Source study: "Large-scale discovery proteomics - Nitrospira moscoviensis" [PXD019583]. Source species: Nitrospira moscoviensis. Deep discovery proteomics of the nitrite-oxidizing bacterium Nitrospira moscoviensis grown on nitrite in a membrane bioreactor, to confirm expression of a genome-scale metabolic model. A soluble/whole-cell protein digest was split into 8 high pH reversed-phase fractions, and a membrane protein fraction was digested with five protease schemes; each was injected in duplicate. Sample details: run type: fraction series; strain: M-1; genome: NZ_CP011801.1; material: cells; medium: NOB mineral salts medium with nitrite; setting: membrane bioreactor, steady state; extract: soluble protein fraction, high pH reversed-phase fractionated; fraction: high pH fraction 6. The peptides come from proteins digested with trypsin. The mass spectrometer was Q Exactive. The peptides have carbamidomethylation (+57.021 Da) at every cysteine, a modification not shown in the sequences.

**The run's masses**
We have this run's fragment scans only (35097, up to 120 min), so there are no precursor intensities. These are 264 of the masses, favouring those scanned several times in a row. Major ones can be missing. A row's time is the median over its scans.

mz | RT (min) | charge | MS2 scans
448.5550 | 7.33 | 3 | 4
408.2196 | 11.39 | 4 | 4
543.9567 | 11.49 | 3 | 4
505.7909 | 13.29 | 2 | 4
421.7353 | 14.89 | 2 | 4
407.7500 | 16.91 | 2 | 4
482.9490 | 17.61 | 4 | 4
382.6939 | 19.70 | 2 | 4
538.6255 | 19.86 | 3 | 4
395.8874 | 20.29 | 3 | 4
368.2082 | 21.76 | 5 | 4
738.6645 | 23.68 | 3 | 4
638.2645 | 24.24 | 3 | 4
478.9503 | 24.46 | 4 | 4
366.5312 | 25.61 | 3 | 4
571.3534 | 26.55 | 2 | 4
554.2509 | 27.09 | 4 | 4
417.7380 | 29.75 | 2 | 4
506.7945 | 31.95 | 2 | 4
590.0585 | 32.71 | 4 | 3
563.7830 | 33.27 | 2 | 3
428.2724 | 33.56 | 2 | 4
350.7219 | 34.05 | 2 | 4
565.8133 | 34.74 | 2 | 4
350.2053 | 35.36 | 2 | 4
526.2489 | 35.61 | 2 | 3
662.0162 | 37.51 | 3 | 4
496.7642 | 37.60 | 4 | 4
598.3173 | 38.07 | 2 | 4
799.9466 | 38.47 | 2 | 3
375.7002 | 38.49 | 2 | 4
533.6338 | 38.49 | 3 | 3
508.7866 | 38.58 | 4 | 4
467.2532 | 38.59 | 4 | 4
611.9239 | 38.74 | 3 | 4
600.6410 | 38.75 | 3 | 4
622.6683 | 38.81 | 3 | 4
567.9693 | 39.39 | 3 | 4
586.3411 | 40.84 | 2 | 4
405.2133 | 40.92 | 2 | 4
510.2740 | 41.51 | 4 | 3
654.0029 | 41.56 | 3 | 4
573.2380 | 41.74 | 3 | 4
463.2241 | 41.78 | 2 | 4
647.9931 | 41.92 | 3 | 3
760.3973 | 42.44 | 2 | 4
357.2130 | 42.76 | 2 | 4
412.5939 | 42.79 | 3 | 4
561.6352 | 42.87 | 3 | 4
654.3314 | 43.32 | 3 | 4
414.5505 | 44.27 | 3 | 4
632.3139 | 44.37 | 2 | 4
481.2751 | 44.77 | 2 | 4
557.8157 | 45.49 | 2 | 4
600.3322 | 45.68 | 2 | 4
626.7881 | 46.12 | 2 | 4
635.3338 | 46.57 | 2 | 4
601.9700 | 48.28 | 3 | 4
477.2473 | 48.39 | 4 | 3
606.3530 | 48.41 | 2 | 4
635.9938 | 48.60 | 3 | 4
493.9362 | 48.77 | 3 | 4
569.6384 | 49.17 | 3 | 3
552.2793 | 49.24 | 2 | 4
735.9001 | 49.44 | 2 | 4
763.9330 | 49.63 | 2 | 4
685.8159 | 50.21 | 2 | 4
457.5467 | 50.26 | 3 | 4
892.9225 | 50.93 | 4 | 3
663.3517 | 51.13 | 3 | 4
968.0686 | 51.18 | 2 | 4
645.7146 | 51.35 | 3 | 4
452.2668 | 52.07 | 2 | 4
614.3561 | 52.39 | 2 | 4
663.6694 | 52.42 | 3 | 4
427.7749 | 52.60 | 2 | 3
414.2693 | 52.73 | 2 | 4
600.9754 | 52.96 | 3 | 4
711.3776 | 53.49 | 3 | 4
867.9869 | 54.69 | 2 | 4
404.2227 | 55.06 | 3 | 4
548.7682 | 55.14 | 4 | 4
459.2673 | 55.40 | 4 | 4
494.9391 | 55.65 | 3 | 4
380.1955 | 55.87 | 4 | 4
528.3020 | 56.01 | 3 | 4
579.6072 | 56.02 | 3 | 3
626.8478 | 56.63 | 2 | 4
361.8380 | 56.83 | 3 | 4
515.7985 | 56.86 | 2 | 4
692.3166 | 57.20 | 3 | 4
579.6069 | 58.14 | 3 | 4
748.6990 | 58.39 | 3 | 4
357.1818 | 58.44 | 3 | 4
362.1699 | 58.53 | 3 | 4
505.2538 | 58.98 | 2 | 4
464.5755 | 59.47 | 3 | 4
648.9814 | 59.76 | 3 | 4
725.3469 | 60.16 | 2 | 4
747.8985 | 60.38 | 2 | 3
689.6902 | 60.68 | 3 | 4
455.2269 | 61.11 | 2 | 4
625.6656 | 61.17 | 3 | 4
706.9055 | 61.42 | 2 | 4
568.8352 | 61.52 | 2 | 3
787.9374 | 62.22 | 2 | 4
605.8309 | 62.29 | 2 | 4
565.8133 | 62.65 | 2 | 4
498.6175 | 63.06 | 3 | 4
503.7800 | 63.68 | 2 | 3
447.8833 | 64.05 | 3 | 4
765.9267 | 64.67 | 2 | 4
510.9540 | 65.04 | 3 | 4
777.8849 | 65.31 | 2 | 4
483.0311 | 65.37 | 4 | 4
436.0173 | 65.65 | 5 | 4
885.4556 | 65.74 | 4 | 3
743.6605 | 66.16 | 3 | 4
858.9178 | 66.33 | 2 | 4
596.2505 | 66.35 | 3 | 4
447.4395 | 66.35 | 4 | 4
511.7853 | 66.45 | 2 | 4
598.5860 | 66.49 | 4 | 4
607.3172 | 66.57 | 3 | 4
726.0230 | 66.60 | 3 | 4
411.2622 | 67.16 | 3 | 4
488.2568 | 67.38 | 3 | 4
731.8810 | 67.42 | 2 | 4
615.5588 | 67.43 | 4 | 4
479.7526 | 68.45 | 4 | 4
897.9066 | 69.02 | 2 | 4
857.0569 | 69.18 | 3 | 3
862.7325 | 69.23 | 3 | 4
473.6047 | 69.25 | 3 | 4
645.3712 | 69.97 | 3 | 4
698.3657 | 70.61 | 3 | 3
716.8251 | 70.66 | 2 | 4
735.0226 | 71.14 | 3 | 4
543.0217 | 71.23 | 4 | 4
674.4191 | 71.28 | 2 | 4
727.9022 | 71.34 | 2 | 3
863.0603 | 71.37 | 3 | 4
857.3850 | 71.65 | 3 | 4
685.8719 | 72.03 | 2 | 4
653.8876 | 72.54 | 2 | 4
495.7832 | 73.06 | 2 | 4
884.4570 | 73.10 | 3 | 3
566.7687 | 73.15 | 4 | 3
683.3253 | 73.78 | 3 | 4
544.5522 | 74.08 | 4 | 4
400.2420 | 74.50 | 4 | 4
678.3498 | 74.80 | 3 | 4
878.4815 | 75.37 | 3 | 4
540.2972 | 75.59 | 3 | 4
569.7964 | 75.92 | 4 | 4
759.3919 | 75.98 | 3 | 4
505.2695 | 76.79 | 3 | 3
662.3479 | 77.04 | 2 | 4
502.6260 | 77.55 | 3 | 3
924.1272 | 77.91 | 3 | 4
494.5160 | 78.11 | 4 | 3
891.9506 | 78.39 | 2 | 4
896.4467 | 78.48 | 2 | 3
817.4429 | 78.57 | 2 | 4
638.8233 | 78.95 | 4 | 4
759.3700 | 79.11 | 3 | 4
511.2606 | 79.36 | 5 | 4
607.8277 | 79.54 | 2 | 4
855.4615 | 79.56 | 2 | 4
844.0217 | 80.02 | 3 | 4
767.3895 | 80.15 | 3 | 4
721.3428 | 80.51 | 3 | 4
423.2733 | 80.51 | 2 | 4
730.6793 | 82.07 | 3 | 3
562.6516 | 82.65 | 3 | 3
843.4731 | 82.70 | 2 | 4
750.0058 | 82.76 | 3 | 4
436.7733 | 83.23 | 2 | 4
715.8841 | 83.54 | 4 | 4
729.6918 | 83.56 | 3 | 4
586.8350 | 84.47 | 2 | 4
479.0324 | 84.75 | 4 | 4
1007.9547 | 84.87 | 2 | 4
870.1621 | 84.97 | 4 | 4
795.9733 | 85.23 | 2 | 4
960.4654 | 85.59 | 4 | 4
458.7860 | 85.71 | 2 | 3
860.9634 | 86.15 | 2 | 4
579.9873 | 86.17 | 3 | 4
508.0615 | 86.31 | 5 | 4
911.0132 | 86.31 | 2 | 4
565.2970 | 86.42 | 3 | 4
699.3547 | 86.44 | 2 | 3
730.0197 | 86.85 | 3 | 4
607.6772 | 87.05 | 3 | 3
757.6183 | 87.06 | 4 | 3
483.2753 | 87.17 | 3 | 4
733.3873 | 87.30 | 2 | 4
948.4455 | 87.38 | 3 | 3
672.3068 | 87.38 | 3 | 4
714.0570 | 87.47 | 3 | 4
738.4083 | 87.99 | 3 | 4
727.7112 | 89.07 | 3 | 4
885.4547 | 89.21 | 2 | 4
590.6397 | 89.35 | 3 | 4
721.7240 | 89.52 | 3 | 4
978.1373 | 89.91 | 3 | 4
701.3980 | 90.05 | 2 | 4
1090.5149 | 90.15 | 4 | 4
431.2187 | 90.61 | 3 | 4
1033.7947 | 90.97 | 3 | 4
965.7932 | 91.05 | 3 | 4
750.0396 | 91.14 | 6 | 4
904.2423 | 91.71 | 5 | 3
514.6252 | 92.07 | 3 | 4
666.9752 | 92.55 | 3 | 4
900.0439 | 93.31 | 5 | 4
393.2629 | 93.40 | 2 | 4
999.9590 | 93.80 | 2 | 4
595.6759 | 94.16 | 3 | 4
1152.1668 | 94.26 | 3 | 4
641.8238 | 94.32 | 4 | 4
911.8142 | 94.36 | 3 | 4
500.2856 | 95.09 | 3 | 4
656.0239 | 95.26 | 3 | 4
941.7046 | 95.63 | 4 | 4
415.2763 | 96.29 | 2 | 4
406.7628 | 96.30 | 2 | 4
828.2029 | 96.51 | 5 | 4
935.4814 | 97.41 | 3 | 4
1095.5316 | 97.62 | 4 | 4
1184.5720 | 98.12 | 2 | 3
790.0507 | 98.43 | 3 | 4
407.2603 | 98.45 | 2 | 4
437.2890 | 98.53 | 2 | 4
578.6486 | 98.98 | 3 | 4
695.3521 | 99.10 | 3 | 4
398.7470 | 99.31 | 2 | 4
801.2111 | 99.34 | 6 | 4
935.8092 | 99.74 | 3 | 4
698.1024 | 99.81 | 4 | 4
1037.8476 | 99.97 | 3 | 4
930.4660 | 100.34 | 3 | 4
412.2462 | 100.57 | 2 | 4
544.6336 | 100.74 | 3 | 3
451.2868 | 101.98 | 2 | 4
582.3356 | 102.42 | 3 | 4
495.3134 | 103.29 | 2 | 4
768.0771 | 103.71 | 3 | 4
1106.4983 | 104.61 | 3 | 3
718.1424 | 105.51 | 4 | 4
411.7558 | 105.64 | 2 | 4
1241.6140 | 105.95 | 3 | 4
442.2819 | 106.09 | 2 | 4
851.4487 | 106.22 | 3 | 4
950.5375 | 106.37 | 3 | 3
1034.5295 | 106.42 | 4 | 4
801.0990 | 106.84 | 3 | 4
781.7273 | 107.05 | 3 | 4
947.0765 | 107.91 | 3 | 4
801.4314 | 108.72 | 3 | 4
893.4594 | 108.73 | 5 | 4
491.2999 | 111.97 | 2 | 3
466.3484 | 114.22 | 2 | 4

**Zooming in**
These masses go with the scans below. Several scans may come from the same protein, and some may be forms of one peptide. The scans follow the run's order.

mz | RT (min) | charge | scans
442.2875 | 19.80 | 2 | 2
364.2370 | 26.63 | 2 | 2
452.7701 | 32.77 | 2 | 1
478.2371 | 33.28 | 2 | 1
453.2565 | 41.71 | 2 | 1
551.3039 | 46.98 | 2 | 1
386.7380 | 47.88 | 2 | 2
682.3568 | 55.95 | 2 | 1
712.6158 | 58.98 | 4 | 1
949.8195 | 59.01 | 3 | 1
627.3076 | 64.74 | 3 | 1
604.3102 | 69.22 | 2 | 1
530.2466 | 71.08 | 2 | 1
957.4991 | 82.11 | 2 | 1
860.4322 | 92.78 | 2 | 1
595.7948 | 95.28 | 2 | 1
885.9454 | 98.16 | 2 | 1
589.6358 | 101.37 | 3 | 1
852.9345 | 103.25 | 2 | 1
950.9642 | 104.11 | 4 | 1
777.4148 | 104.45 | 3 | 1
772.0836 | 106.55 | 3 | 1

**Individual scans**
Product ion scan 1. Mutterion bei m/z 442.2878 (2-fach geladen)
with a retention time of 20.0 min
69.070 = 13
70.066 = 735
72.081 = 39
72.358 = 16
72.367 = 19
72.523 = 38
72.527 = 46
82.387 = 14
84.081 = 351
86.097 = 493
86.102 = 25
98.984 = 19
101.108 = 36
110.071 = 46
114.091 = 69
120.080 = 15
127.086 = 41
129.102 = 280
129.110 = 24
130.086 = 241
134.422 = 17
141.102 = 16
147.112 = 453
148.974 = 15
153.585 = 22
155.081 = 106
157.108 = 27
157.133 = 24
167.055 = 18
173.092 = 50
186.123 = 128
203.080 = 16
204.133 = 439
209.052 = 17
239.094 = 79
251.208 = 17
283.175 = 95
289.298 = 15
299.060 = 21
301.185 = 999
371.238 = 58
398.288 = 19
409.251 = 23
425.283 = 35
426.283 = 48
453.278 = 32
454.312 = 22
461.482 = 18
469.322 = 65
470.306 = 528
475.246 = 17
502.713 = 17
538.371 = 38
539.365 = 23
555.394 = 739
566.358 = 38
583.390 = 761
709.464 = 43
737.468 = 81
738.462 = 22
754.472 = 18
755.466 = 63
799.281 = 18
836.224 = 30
What it could be: {"RLTVIPGK": 0.99}
From: Chlorite dismutase (cld2, A0A0K2GDB5)
Annotation:
- 301.185: y(3)
- 583.390: b(5)
- 555.394: a(5)
- 70.066: imm P
- 470.306: b(4)
- 86.097: imm L/I
- 147.112: y(1)
- 204.133: y(2)
- 84.081: imm K-NH3
- 129.102: y(1)-H2O
- 130.086: y(1)-NH3
- 186.123: y(2)-H2O
- 155.081: internal PG
- 283.175: y(3)-H2O
- 737.468: b(7)
- 371.238: b(3)
- 709.464: y(7)-H2O
- 127.086: internal PG-CO
- 72.081: imm V
- 566.358: b(5)-NH3
- 101.108: imm K
- 453.278: b(4)-NH3
- 129.110: a(1)

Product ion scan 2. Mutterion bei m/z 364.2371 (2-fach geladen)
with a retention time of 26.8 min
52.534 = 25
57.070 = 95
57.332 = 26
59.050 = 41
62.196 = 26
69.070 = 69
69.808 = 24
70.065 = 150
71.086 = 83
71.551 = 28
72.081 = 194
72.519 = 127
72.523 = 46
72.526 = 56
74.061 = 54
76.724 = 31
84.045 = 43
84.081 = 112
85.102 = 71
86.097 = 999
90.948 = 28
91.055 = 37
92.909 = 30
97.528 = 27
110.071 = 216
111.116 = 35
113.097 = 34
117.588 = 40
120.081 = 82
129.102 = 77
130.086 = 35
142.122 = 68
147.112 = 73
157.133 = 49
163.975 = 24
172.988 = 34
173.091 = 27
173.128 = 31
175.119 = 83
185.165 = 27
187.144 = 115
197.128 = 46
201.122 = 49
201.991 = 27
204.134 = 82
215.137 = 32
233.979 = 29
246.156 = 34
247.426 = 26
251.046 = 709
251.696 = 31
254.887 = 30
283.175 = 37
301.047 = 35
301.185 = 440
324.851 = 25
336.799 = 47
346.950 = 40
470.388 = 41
Against scan 1, this peptide measures about 156.10 Da lighter. Recurring here: scan 1's y(1), y(2) and y(3). Shifted by that mass: scan 1's b(3) to 215.137 (b(2) here).
What it could be: {"LTVIPGK": 0.90}
From: Chlorite dismutase (cld2, A0A0K2GDB5)
Annotation:
- 86.097: imm L/I
- 301.185: y(3)
- 72.081: imm V
- 70.065: imm P
- 187.144: a(2)
- 84.081: imm K-NH3
- 204.134: y(2)
- 129.102: y(1)-H2O
- 147.112: y(1)
- 74.061: imm T
- 201.122: internal TV
- 197.128: b(2)-H2O
- 283.175: y(3)-H2O
- 130.086: y(1)-NH3
- 215.137: b(2)
- 173.128: internal TV-CO

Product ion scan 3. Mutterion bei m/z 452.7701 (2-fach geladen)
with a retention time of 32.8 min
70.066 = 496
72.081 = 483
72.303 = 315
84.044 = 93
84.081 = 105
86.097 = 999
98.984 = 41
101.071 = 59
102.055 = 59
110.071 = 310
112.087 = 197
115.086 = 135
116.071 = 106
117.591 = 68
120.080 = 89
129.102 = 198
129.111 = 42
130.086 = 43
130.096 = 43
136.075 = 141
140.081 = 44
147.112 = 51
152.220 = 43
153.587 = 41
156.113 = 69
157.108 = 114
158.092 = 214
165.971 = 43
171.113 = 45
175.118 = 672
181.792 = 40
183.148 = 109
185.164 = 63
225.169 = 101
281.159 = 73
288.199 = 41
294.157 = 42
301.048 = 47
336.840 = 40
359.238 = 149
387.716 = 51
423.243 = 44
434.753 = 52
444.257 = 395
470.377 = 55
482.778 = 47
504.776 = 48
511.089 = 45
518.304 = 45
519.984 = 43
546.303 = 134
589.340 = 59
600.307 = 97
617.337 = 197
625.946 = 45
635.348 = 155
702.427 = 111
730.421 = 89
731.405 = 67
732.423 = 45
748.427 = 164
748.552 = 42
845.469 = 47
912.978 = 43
What it could be: {"RLFEALR": 0.99}
From: Peptidase S9 prolyl oligopeptidase catalytic domain-containing protein (NITMOv2_1083, A0A0K2G9I1)
Annotation:
- 86.097: imm L/I
- 175.118: y(1)
- 444.257: parent-NH3 2+
- 158.092: y(1)-NH3
- 112.087: imm R-NH3
- 617.337: b(5)
- 748.427: y(6)
- 635.348: y(5)
- 359.238: y(3)
- 546.303: b(4)
- 157.108: y(1)-H2O
- 702.427: a(6)
- 600.307: b(5)-NH3
- 84.044: imm E-H2O
- 120.080: imm F
- 730.421: b(6)
- 731.405: y(6)-NH3
- 102.055: imm E
- 589.340: a(5)
- 518.304: a(4)
- 129.111: a(1)
- 288.199: y(2)

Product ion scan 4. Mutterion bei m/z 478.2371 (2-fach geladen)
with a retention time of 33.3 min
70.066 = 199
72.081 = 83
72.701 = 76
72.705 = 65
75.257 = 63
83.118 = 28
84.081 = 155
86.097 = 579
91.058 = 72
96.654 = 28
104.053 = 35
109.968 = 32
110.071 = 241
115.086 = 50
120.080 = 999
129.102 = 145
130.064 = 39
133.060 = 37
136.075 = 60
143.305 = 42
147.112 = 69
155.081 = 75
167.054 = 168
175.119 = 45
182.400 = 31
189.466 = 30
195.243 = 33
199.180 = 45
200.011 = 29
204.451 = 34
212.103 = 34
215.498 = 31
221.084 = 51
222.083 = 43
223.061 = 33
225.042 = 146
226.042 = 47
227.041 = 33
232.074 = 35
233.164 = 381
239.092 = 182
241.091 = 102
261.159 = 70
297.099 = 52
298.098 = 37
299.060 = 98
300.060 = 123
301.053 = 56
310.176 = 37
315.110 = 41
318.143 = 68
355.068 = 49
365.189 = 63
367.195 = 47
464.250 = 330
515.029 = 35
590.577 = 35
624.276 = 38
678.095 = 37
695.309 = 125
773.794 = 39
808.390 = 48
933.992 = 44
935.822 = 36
What it could be: {"FLACPGYK": 0.99}
From: DNA topoisomerase 1 (topA, A0A0K2G8P4)
Annotation:
- 120.080: imm F
- 86.097: imm L/I
- 233.164: a(2)
- 464.250: y(4)
- 70.066: imm P
- 84.081: imm K-NH3
- 129.102: y(1)-H2O
- 695.309: y(6)
- 155.081: internal PG
- 261.159: b(2)
- 147.112: y(1)
- 318.143: internal PGY
- 136.075: imm Y
- 808.390: y(7)
- 367.195: y(3)
- 315.110: internal CPG
- 624.276: y(5)
- 310.176: y(2)
- 232.074: internal AC

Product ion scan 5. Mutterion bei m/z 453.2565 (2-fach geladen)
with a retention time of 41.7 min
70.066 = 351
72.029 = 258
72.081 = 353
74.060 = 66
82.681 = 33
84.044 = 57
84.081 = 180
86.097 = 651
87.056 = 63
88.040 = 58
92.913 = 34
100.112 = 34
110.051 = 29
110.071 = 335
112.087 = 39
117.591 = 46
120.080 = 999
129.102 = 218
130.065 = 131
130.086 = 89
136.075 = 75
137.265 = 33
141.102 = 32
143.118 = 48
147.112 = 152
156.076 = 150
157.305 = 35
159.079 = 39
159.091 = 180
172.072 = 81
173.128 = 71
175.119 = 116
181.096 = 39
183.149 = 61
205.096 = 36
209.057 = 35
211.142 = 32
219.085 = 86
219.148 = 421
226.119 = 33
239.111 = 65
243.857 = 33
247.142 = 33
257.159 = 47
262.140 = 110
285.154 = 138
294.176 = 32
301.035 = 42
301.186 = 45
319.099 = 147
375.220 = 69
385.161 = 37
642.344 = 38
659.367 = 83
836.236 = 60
What it could be: {"FVNGLLDK": 0.90}
From: Transcription antitermination protein NusB (nusB, A0A0K2GAV3)
Annotation:
- 120.080: imm F
- 86.097: imm L/I
- 219.148: a(2)
- 72.081: imm V
- 129.102: y(1)-H2O
- 84.081: imm K-NH3
- 147.112: y(1)
- 285.154: internal NGL
- 262.140: y(2)
- 130.086: y(1)-NH3
- 659.367: y(6)
- 172.072: internal NG
- 375.220: y(3)
- 87.056: imm N
- 88.040: imm D
- 642.344: y(6)-NH3
- 247.142: b(2)

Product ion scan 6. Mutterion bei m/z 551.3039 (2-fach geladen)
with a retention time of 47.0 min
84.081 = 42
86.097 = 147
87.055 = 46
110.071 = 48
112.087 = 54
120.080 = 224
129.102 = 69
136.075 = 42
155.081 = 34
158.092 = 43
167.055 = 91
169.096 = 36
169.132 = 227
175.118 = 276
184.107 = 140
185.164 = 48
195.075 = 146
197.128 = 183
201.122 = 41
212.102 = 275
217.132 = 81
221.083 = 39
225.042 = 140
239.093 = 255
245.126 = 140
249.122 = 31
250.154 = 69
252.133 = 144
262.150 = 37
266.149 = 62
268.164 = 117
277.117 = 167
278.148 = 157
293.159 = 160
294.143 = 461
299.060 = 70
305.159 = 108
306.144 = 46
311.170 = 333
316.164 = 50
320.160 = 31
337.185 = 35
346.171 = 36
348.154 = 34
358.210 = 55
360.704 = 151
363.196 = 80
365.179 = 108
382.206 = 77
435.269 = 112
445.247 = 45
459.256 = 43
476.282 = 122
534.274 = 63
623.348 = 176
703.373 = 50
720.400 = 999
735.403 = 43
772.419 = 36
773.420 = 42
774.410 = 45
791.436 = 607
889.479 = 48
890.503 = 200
What it could be: {"NPVAPFITSR": 0.99}
From: DNA topoisomerase 1 (topA, A0A0K2G8P4)
Annotation:
- 720.400: y(6)
- 791.436: y(7)
- 294.143: b(3)-NH3
- 311.170: b(3)
- 175.118: y(1)
- 212.102: b(2)
- 169.132: internal PV-CO
- 120.080: imm F
- 890.503: y(8)
- 197.128: internal PV
- 623.348: y(5)
- 293.159: b(3)-H2O
- 360.704: y(6) 2+
- 86.097: imm L/I
- 195.075: b(2)-NH3
- 245.126: y(2)-NH3
- 184.107: a(2)
- 476.282: y(4)
- 268.164: internal PVA
- 365.179: b(4)-NH3
- 363.196: y(3)
- 382.206: b(4)
- 358.210: internal PFI
- 112.087: imm R-NH3
- 703.373: y(6)-NH3
- 316.164: internal APF
- 87.055: a(1)
- 774.410: y(7)-NH3
- 459.256: y(4)-NH3
- 158.092: y(1)-NH3
- 773.420: y(7)-H2O
- 262.150: y(2)
- 346.171: y(3)-NH3
- 169.096: internal AP

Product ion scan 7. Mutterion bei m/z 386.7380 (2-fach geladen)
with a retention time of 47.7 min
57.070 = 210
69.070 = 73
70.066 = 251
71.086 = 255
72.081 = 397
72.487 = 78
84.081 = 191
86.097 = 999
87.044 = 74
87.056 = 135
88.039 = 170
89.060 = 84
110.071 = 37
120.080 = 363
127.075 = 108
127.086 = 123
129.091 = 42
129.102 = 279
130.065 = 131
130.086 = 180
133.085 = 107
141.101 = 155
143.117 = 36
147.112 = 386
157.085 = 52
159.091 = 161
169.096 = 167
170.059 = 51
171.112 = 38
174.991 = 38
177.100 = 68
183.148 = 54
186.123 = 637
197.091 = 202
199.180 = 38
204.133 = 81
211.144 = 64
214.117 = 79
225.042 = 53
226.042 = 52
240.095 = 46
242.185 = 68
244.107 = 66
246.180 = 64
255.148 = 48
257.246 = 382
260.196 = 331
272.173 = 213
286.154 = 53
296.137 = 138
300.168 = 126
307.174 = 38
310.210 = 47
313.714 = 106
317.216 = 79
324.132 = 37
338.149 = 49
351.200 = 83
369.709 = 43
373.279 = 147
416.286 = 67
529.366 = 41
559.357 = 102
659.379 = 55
What it could be: {"IGIGWVK": 0.65}
From: GTP pyrophosphokinase (relA, A0A0K2GGB9), if the peptide is right
Annotation:
- 86.097: imm L/I
- 72.081: imm V
- 147.112: y(1)
- 129.102: y(1)-H2O
- 84.081: imm K-NH3
- 130.086: y(1)-NH3
- 159.091: imm W
- 246.180: y(2)
- 659.379: y(6)
- 171.112: b(2)
- 143.117: a(2)

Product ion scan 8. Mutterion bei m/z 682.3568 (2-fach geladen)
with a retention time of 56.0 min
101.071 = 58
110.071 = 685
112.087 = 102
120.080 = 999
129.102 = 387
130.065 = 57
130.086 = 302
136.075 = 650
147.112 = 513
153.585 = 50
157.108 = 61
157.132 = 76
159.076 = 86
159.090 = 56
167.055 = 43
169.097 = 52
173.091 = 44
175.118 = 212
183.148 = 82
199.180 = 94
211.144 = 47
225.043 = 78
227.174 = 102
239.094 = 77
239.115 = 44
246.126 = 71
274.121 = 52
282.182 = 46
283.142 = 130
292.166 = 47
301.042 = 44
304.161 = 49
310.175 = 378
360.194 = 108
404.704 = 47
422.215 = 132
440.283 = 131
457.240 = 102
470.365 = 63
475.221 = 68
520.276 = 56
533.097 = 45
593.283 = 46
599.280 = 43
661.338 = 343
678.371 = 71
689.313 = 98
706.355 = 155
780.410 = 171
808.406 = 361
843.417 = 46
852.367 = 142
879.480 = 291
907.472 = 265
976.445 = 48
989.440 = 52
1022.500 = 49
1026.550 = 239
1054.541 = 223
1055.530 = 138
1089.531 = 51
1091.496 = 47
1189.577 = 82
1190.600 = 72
What it could be: {"RQYVNFVFYK": 0.99}
From: Chlorite dismutase (cld2, A0A0K2GDB5)
Annotation:
- 120.080: imm F
- 136.075: imm Y
- 147.112: y(1)
- 129.102: y(1)-H2O
- 310.175: y(2)
- 808.406: b(6)
- 661.338: b(5)
- 130.086: y(1)-NH3
- 879.480: a(7)
- 907.472: b(7)
- 1026.550: a(8)
- 1054.541: b(8)
- 780.410: a(6)
- 457.240: y(3)
- 112.087: imm R-NH3
- 101.071: imm Q
- 292.166: y(2)-H2O
- 404.704: b(6) 2+

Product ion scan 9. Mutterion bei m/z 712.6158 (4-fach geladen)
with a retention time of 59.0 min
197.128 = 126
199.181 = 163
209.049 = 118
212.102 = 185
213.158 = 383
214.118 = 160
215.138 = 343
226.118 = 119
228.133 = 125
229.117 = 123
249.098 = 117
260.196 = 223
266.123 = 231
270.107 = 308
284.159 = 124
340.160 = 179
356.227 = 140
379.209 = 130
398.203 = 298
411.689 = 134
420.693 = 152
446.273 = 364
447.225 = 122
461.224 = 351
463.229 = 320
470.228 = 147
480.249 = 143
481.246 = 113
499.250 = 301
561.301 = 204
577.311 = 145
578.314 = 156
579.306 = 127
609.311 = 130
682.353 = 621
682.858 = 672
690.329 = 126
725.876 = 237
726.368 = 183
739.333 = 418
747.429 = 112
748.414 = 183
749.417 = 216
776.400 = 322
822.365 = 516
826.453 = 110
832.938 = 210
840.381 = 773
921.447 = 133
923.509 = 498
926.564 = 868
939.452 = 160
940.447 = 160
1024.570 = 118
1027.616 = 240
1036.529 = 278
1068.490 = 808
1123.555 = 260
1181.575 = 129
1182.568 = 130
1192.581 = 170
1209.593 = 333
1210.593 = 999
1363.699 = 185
What it could be: {"HQLTSGDTVEILTSPNQTPHKDWLK with an M+2 precursor": 0.99}
From: GTP pyrophosphokinase (relA, A0A0K2GGB9)
Annotation:
- 1068.490: b(10)
- 840.381: b(8)
- 682.858: y(11) 2+ isotope
- 682.353: y(11) 2+
- 822.365: b(8)-H2O
- 923.509: y(7)
- 739.333: b(7)
- 446.273: y(3)
- 461.224: b(9)-H2O 2+
- 215.138: internal LT
- 776.400: y(13) 2+
- 463.229: b(4)-NH3
- 725.876: y(12) 2+
- 266.123: b(2)
- 260.196: y(2)
- 832.938: y(14) 2+
- 561.301: y(4)
- 1363.699: y(11)
- 212.102: internal PN
- 340.160: internal PNQ
- 940.447: b(9) isotope
- 939.452: b(9)
- 420.693: b(8) 2+
- 470.228: b(9) 2+
- 480.249: b(4)
- 411.689: b(8)-H2O 2+
- 921.447: b(9)-H2O
- 379.209: b(3)
- 1181.575: b(11)
- 197.128: internal LT-H2O
- 229.117: internal VE
- 249.098: b(2)-NH3
- 826.453: y(6)

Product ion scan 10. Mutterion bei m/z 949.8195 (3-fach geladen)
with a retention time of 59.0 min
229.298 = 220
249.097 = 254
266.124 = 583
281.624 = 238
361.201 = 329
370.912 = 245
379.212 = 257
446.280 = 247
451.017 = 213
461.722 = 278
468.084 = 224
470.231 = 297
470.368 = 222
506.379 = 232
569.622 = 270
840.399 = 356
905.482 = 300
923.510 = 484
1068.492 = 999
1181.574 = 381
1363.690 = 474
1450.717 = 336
What it could be: {"HQLTSGDTVEILTSPNQTPHKDWLK with an M+2 precursor": 0.90}
From: GTP pyrophosphokinase (relA, A0A0K2GGB9)
Annotation:
- 1068.492: b(10)
- 266.124: b(2)
- 923.510: y(7)
- 1363.690: y(11)
- 1181.574: b(11)
- 840.399: b(8)
- 1450.717: y(12)
- 361.201: b(3)-H2O
- 905.482: y(7)-H2O
- 470.231: b(9) 2+
- 461.722: b(9)-NH3 2+
- 379.212: b(3)
- 249.097: b(2)-NH3
- 446.280: y(3)

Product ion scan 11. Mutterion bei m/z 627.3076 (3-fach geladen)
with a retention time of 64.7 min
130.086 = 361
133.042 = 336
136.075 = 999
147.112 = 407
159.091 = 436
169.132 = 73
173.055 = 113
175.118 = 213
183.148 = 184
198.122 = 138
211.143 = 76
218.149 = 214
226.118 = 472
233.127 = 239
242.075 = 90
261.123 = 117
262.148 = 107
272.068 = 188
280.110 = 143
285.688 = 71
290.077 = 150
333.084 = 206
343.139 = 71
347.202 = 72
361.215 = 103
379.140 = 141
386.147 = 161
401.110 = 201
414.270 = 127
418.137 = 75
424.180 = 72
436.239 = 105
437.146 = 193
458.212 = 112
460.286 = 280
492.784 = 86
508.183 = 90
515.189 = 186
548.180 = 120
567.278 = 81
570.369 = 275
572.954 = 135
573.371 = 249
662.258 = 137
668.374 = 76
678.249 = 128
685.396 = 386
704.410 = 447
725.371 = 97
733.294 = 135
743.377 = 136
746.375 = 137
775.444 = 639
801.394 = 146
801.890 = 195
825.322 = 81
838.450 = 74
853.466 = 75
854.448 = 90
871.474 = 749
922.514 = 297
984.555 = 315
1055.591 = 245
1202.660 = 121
What it could be: {"YPQCEFALWDRPVAK": 0.99}
From: DNA topoisomerase 1 (topA, A0A0K2G8P4)
Annotation:
- 136.075: imm Y
- 871.474: y(7)
- 226.118: internal PQ
- 159.091: imm W
- 147.112: y(1)
- 685.396: y(6)
- 130.086: y(1)-NH3
- 133.042: imm C(cam)
- 984.555: y(8)
- 570.369: y(5)
- 1055.591: y(9)
- 233.127: a(2)
- 218.149: y(2)
- 801.890: y(13)-NH3 2+
- 437.146: internal CEF
- 272.068: internal CE-H2O
- 515.189: internal PQCE
- 386.147: internal PQC
- 290.077: internal CE
- 801.394: y(13)-H2O 2+
- 198.122: internal PQ-CO
- 662.258: internal PQCEF
- 746.375: y(12) 2+
- 572.954: y(14) 3+
- 733.294: internal PQCEFA
- 678.249: b(5)
- 414.270: y(4)
- 1202.660: y(10)
- 261.123: b(2)
- 458.212: internal WDR
- 436.239: y(7) 2+
- 508.183: internal CEFA
- 854.448: y(7)-NH3
- 492.784: y(8) 2+
- 825.322: b(6)
- 668.374: y(6)-NH3
- 853.466: y(7)-H2O
- 418.137: internal QCE
- 285.688: y(5) 2+

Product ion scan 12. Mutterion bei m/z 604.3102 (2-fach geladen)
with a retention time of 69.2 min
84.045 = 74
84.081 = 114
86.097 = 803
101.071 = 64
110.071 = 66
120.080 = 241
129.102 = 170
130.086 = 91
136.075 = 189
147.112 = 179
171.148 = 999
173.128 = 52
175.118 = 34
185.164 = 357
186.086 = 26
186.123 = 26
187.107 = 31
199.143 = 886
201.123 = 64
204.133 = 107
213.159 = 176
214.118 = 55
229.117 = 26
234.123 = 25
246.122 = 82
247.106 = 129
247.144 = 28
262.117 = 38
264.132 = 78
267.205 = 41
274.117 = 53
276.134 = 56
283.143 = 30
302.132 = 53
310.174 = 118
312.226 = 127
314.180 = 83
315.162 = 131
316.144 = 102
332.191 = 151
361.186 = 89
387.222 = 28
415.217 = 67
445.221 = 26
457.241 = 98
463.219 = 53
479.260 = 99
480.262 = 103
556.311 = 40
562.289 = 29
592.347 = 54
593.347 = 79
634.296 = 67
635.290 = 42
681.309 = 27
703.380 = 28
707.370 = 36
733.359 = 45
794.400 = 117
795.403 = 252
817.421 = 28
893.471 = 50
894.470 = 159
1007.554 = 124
Relative to scan 8, the neutral mass is about 156.09 Da lighter. The peaks in common include that scan's y(1), y(2) and y(3).
What it could be: {"QYVNFVFYK": 0.99}
From: Chlorite dismutase (cld2, A0A0K2GDB5)
Annotation:
- 120.080: imm F
- 136.075: imm Y
- 147.112: y(1)
- 129.102: y(1)-H2O
- 310.174: y(2)
- 84.081: imm K-NH3
- 457.241: y(3)
- 130.086: y(1)-NH3
- 264.132: a(2)
- 84.045: imm Q-NH3
- 634.296: b(5)-H2O
- 101.071: a(1)
- 274.117: b(2)-H2O
- 733.359: b(6)-H2O
- 556.311: y(4)
- 703.380: y(5)
- 817.421: y(6)
Probably mixed in: VVIVSDLFQGK, 2+, precursor 602.85. Ions: b(2) 199.143, y(2) 204.133, b(3) 312.226, y(3) 332.191, y(4) 479.260, y(6) 707.370, y(7) 794.400, y(8) 893.471

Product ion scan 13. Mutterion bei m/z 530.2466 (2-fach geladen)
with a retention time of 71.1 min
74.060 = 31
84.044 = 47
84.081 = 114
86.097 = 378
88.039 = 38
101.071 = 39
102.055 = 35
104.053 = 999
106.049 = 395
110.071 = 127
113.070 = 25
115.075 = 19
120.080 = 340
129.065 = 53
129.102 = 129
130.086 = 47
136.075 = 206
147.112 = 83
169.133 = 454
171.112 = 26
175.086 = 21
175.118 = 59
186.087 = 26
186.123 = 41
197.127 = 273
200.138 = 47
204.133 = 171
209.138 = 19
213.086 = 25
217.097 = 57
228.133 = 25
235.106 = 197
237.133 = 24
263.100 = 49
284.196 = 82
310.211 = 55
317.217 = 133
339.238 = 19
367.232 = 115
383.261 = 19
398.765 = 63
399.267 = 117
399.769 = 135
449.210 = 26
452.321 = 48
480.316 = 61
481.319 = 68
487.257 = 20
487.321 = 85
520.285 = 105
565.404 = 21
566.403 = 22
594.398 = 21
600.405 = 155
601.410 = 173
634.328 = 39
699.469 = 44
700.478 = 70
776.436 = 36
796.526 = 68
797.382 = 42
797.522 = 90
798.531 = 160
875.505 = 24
What it could be: {"DFYNPFTR": 0.98}
From: DNA topoisomerase 1 (topA, A0A0K2G8P4)
Annotation:
- 120.080: imm F
- 136.075: imm Y
- 235.106: a(2)
- 520.285: y(4)
- 175.118: y(1)
- 263.100: b(2)
- 797.382: y(6)
- 634.328: y(5)
- 88.039: a(1)
- 74.060: imm T

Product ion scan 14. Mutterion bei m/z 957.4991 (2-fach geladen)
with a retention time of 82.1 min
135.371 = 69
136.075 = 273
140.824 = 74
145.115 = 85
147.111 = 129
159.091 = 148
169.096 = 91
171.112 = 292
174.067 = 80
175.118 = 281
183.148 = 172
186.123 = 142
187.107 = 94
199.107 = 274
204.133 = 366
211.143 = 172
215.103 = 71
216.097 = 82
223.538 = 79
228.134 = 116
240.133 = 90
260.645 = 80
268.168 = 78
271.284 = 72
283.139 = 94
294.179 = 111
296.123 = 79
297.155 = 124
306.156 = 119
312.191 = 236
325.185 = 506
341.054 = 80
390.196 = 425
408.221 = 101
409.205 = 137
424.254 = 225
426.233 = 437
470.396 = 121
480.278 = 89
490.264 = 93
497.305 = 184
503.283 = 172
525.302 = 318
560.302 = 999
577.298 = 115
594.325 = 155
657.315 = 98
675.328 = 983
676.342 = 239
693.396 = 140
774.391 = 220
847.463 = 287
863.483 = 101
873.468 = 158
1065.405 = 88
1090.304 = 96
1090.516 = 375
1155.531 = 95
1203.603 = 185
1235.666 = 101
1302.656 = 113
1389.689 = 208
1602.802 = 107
What it could be: {"TPLNVSVLGCVVN(deam)GIGEGK": 0.99}
From: 4-hydroxy-3-methylbut-2-en-1-yl diphosphate synthase (flavodoxin) (ispG, A0A0K2G879)
Annotation:
- 560.302: y(6)
- 675.328: y(7)
- 325.185: internal PLN
- 426.233: b(4)
- 390.196: y(4)
- 1090.516: y(11)
- 204.133: y(2)
- 525.302: b(5)
- 171.112: a(2)
- 199.107: b(2)
- 312.191: b(3)
- 424.254: internal PLNV
- 774.391: y(8)
- 1389.689: y(14)
- 1203.603: y(12)
- 497.305: a(5)
- 211.143: internal PL
- 183.148: internal PL-CO
- 503.283: y(5)
- 873.468: y(9)
- 594.325: b(6)-H2O
- 186.123: y(2)-H2O
- 693.396: b(7)-H2O
- 409.205: b(4)-NH3
- 147.111: y(1)
- 228.134: internal LN
- 1302.656: y(13)
- 294.179: b(3)-H2O
- 1602.802: y(16)
- 408.221: b(4)-H2O
- 863.483: b(9)-H2O
- 657.315: y(7)-H2O
- 187.107: y(2)-NH3
- 215.103: internal VN(deam)

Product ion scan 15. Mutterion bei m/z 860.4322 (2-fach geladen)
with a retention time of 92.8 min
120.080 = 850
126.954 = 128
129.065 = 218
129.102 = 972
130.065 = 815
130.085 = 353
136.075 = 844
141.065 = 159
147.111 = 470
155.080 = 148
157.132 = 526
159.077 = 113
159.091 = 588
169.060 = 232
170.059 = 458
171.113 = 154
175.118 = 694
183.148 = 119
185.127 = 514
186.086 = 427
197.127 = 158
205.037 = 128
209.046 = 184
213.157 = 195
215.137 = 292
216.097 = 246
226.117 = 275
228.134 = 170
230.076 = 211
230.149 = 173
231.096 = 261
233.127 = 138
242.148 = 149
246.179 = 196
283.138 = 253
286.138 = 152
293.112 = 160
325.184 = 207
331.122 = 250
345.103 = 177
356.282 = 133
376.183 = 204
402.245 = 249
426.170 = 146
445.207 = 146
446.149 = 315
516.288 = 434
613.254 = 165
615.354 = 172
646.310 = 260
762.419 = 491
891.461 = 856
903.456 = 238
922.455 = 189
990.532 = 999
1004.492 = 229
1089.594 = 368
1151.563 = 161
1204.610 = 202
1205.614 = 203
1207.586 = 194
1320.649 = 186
What it could be: {"ALTNDDVVEFVNNLR with an M+1 precursor": 0.70, "ALTN(deam)DDVVEFVNNLR": 0.30}
From: Putative Type IV pilus biogenesis protein PilN (NITMOv2_1243, A0A0K2G9M4)
Annotation, taking the likeliest candidate:
- 990.532: y(8)
- 891.461: y(7)
- 120.080: imm F
- 175.118: y(1)
- 157.132: a(2)
- 185.127: b(2)
- 762.419: y(6)
- 516.288: y(4)
- 1089.594: y(9)
- 446.149: internal TNDD
- 331.122: internal TND
- 402.245: y(3)
- 376.183: internal VEF
- 1205.614: y(10) isotope
- 1204.610: y(10)
- 345.103: internal NDD
- 615.354: y(5)

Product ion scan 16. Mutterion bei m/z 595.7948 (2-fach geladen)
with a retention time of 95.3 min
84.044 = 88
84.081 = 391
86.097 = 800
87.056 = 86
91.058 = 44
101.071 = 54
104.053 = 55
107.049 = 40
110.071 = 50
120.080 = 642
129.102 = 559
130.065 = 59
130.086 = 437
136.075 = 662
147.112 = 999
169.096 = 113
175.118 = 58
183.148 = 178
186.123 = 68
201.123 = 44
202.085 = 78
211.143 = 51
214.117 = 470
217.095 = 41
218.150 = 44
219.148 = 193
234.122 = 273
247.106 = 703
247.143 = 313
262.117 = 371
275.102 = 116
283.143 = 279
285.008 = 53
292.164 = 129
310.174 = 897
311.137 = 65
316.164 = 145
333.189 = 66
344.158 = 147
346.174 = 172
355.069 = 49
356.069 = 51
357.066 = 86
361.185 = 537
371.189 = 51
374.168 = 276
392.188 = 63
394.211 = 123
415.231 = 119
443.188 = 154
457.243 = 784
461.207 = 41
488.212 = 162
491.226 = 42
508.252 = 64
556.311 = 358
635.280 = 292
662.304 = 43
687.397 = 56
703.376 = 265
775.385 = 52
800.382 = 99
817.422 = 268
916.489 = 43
Against scan 12, this peptide measures about 17.03 Da lighter. Shared peaks include scan 12's y(1), y(2), y(3), y(4), y(5) and y(6).
What it could be: {"(pyro)-QYVNFVFYK": 0.99}
From: Chlorite dismutase (cld2, A0A0K2GDB5)
Annotation:
- 147.112: y(1)
- 310.174: y(2)
- 457.243: y(3)
- 247.106: a(2)
- 136.075: imm Y
- 120.080: imm F
- 129.102: y(1)-H2O
- 361.185: internal VNF
- 214.117: internal VN
- 130.086: y(1)-NH3
- 84.081: imm K-NH3
- 262.117: internal NF
- 556.311: y(4)
- 247.143: internal FV
- 635.280: b(5)
- 283.143: internal FY-CO
- 374.168: b(3)
- 234.122: internal NF-CO
- 817.422: y(6)
- 703.376: y(5)
- 219.148: internal FV-CO
- 346.174: a(3)
- 488.212: b(4)
- 292.164: y(2)-H2O
- 394.211: internal FVF
- 275.102: b(2)
- 84.044: a(1)
- 87.056: imm N
- 186.123: internal VN-CO
- 311.137: internal FY
- 508.252: internal NFVF
- 101.071: imm Q
- 916.489: y(7)

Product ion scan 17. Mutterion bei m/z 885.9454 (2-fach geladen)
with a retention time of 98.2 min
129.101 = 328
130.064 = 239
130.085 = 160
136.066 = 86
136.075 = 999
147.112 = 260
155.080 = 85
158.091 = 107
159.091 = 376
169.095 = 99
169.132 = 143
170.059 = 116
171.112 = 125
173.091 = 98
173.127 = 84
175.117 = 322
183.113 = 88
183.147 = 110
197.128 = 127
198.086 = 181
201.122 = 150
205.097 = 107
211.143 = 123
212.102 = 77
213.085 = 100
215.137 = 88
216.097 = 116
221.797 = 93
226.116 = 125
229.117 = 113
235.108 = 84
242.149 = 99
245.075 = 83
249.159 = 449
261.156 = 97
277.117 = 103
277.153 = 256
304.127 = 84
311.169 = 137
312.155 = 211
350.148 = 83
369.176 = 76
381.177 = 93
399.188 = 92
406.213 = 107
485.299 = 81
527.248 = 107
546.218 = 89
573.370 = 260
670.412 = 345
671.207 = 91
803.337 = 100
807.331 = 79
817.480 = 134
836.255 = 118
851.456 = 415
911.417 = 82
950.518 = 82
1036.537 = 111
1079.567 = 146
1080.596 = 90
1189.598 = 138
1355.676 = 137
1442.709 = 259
What it could be: {"QSISFEEVYDLTALR": 0.99}
From: GTP pyrophosphokinase (relA, A0A0K2GGB9)
Annotation:
- 136.075: imm Y
- 851.456: y(7)
- 175.117: y(1)
- 573.370: y(5)
- 1442.709: y(12)
- 312.155: b(3)-NH3
- 198.086: b(2)-H2O
- 1079.567: y(9)
- 311.169: b(3)-H2O
- 1355.676: y(11)
- 216.097: b(2)
- 158.091: y(1)-NH3
- 399.188: b(4)-NH3
- 950.518: y(8)

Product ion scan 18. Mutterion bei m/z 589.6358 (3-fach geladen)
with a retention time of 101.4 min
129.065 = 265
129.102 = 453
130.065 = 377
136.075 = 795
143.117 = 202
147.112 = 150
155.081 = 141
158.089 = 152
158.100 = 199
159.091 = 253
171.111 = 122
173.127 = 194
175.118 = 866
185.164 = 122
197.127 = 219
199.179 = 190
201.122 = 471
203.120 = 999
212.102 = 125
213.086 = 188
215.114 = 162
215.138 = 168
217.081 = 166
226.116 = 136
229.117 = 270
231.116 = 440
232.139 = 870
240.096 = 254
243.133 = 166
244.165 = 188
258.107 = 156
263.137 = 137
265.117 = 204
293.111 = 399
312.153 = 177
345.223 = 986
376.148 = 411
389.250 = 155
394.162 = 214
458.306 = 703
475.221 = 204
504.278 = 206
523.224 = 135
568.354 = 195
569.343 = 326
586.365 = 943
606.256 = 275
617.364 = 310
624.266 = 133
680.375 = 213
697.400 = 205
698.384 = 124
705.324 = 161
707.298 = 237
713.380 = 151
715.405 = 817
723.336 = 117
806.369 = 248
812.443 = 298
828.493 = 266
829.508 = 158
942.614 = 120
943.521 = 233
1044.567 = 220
What it could be: {"MVYETVTDIEQLLGR": 0.99}
From: GTP pyrophosphokinase (relA, A0A0K2GGB9)
Annotation:
- 203.120: a(2)
- 345.223: y(3)
- 586.365: y(5)
- 232.139: y(2)
- 175.118: y(1)
- 715.405: y(6)
- 136.075: imm Y
- 458.306: y(4)
- 201.122: internal TV
- 231.116: b(2)
- 376.148: internal YET-H2O
- 293.111: internal YE
- 569.343: y(5)-NH3
- 606.256: b(5)-H2O
- 229.117: internal DI
- 828.493: y(7)
- 240.096: internal EQ-H2O
- 806.369: b(7)-H2O
- 943.521: y(8)
- 1044.567: y(9)
- 394.162: internal YET
- 697.400: y(6)-H2O
- 265.117: internal YE-CO
- 143.117: internal LG-CO
- 173.127: internal TV-CO
- 215.138: internal IE-CO
- 217.081: internal TD
- 243.133: internal IE
- 215.114: y(2)-NH3
- 705.324: b(6)-H2O
- 258.107: internal EQ
- 158.089: y(1)-NH3
- 263.137: internal VY
- 523.224: b(4)
- 624.266: b(5)
- 698.384: y(6)-NH3
- 171.111: internal LG
- 723.336: b(6)

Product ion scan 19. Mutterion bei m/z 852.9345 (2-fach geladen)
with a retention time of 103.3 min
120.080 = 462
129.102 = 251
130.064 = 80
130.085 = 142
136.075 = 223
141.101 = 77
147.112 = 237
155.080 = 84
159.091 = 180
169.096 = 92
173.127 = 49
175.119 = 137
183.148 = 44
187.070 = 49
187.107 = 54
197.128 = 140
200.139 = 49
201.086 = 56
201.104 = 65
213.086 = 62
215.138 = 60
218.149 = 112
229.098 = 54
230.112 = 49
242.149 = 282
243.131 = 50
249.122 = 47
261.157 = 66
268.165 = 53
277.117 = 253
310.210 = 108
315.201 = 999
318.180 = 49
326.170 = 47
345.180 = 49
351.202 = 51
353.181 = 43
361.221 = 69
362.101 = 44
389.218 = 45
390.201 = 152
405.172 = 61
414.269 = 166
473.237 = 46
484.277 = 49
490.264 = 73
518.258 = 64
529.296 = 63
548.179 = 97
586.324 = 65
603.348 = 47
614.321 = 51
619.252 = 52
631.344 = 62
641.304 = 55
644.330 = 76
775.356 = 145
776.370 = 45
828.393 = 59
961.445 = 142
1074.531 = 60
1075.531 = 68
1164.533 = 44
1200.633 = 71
What it could be: {"AGLFELLWMDDVPAK": 0.99}
From: Transcription antitermination protein NusB (nusB, A0A0K2GAV3)
Annotation:
- 315.201: y(3)
- 120.080: imm F
- 242.149: b(3)
- 277.117: internal FE
- 129.102: y(1)-H2O
- 147.112: y(1)
- 159.091: imm W
- 414.269: y(4)
- 390.201: internal LFE
- 775.356: y(7)
- 130.085: y(1)-NH3
- 961.445: y(8)
- 197.128: internal VP
- 218.149: y(2)
- 548.179: internal WMDD
- 169.096: internal PA
- 141.101: internal PA-CO
- 644.330: y(6)
- 490.264: a(5)
- 361.221: a(4)
- 1075.531: y(9) isotope
- 261.157: internal LF
- 518.258: b(5)
- 529.296: y(5)
- 631.344: b(6)
- 1074.531: y(9)
- 268.165: internal VPA
- 318.180: internal GLF
- 200.139: y(2)-H2O
- 249.122: internal FE-CO
- 603.348: a(6)
- 389.218: b(4)
- 362.101: internal MDD

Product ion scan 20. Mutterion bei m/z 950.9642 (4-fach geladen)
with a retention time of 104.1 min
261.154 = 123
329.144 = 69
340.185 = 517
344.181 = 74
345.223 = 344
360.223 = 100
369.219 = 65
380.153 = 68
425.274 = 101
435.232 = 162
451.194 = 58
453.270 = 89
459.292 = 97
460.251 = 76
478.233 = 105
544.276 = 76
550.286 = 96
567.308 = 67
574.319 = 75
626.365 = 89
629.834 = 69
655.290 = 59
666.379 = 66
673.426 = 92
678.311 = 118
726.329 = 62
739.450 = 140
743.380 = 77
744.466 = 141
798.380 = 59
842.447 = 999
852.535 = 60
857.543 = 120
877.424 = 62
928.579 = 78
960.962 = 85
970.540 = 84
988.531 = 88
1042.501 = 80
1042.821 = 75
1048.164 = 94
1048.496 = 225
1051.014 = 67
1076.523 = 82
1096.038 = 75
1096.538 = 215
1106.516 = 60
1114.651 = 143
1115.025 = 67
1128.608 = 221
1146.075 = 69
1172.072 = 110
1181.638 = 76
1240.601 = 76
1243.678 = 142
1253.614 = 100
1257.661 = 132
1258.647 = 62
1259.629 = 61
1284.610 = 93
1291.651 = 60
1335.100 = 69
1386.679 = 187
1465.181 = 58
What it could be: {"GFPELINVDFTSHLEEQLDEVEEGTKPWVDAVR with an M+2 precursor": 0.80, "GFPELIN(deam)VDFTSHLEEQLDEVEEGTKPWVDAVR with an M+1 precursor": 0.05}
From: DNA topoisomerase 1 (topA, A0A0K2G8P4)
Annotation, taking the likeliest candidate:
- 842.447: y(7)
- 340.185: internal PEL
- 345.223: y(3)
- 1048.496: y(27) 3+ isotope
- 1128.608: y(10)
- 1386.679: y(12)
- 1257.661: y(11)
- 1048.164: y(27) 3+
- 453.270: internal PELI
- 970.540: y(8)
- 743.380: y(13) 2+
- 1240.601: y(11)-NH3
- 544.276: b(5)
- 460.251: y(4)
- 329.144: internal NVD
- 567.308: internal PELIN
- 1115.025: y(19) 2+
- 666.379: internal PELINV
- 1106.516: y(19)-NH3 2+
- 1465.181: y(25) 2+

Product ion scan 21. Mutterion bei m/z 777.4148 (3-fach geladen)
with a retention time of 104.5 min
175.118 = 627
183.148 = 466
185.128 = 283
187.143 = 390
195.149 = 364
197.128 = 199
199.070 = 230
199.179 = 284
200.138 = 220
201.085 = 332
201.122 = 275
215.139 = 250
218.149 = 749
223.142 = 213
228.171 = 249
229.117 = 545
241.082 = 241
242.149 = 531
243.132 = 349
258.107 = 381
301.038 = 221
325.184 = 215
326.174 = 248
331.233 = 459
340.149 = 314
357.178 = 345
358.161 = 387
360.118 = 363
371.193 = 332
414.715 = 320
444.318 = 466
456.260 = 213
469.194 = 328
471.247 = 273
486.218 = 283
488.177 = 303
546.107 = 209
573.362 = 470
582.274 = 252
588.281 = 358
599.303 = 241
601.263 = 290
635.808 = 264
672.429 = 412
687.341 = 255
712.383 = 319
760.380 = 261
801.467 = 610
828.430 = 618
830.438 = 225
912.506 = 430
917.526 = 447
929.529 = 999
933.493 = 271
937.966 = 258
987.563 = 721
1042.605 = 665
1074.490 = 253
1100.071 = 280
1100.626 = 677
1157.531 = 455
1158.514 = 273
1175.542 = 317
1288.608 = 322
What it could be: {"KVPM(ox)DQLMDTLIQEVELLAK": 0.98}
From: 4-hydroxy-3-methylbut-2-en-1-yl diphosphate synthase (flavodoxin) (ispG, A0A0K2G879)
Annotation:
- 929.529: y(8)
- 218.149: y(2)
- 1042.605: y(9)
- 828.430: b(7)
- 801.467: y(7)
- 573.362: y(5)
- 444.318: y(4)
- 331.233: y(3)
- 1157.531: b(10)-H2O
- 912.506: y(8)-NH3
- 672.429: y(6)
- 358.161: internal EVE
- 588.281: b(10) 2+
- 357.178: internal DQL
- 371.193: internal IQE
- 1288.608: b(11)
- 414.715: b(7) 2+
- 1175.542: b(10)
- 340.149: internal EVE-H2O
- 488.177: internal PM(ox)DQ
- 601.263: internal PM(ox)DQL
- 486.218: internal QEVE
- 201.122: y(2)-NH3
- 471.247: internal EVEL
- 1158.514: b(10)-NH3
- 635.808: b(11)-H2O 2+
- 1074.490: b(9)
- 228.171: b(2)
- 200.138: y(2)-H2O
- 456.260: y(8)-H2O 2+

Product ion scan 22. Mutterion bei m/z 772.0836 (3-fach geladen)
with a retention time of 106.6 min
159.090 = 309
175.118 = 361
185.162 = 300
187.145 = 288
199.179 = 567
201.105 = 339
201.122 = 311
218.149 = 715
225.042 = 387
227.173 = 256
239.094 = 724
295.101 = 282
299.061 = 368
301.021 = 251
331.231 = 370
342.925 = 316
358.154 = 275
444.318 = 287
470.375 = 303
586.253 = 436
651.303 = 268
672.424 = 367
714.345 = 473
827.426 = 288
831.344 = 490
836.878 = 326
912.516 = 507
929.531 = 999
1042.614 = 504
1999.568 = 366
Compared with scan 21, this peptide measures about 15.99 Da lighter. The peaks in common include that scan's y(2), y(3), y(4), y(6), y(8) and y(9).
What it could be: {"KVPMDQLMDTLIQEVELLAK": 0.90}
From: 4-hydroxy-3-methylbut-2-en-1-yl diphosphate synthase (flavodoxin) (ispG, A0A0K2G879)
Annotation:
- 929.531: y(8)
- 218.149: y(2)
- 912.516: y(8)-NH3
- 1042.614: y(9)
- 331.231: y(3)
- 672.424: y(6)
- 201.122: y(2)-NH3
- 444.318: y(4)

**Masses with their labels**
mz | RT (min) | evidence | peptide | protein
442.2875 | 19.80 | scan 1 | RLTVIPGK | cld2
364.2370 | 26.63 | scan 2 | LTVIPGK | cld2
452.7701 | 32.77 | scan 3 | RLFEALR | Peptidase S9 prolyl oligopeptidase catalytic domain-containing protein (A0A0K2G9I1)
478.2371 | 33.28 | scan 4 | FLACPGYK | topA
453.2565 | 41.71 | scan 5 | FVNGLLDK | nusB
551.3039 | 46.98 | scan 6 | NPVAPFITSR | topA
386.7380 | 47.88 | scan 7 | IGIGWVK (uncertain) | relA, if the peptide is right
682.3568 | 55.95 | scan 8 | RQYVNFVFYK | cld2
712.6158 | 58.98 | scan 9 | HQLTSGDTVEILTSPNQTPHKDWLK with an M+2 precursor | relA
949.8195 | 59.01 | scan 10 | HQLTSGDTVEILTSPNQTPHKDWLK with an M+2 precursor | relA
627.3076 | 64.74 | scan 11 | YPQCEFALWDRPVAK | topA
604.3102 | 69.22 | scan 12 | QYVNFVFYK | cld2
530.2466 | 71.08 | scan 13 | DFYNPFTR | topA
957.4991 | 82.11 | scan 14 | TPLNVSVLGCVVN(deam)GIGEGK | ispG
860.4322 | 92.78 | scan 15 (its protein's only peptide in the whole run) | ALTNDDVVEFVNNLR with an M+1 precursor (uncertain) | Putative Type IV pilus biogenesis protein PilN (A0A0K2G9M4) (rests on one peptide)
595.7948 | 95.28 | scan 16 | (pyro)-QYVNFVFYK | cld2
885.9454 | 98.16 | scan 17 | QSISFEEVYDLTALR | relA
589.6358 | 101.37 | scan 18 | MVYETVTDIEQLLGR | relA
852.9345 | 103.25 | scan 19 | AGLFELLWMDDVPAK | nusB
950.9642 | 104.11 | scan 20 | GFPELINVDFTSHLEEQLDEVEEGTKPWVDAVR with an M+2 precursor (uncertain) | topA
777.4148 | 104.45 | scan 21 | KVPM(ox)DQLMDTLIQEVELLAK | ispG
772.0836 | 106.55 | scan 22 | KVPMDQLMDTLIQEVELLAK | ispG

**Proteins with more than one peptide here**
- Scans 1, 2, 8, 12 and 16: 4 peptides of Chlorite dismutase (cld2, A0A0K2GDB5). These scans cover residues 15-24 and 127-134 of its 240 residues.
- Scans 4, 6, 11, 13 and 20: 5 peptides of DNA topoisomerase 1 (topA, A0A0K2G8P4). These scans cover residues 256-265, 547-587, 627-634 and 731-745 of its 780 residues.
- Scans 5 and 19: 2 peptides of Transcription antitermination protein NusB (nusB, A0A0K2GAV3). These scans cover residues 85-99 and 120-127 of its 152 residues.
- Scans 9, 10, 17 and 18: 3 peptides of GTP pyrophosphokinase (relA, A0A0K2GGB9). These scans cover residues 1-15, 255-269 and 439-463 of its 726 residues. Scan 7 may belong here too.
- Scans 14, 21 and 22: 2 peptides of 4-hydroxy-3-methylbut-2-en-1-yl diphosphate synthase (flavodoxin) (ispG, A0A0K2G879). These scans cover residues 291-309 and 333-352 of its 394 residues.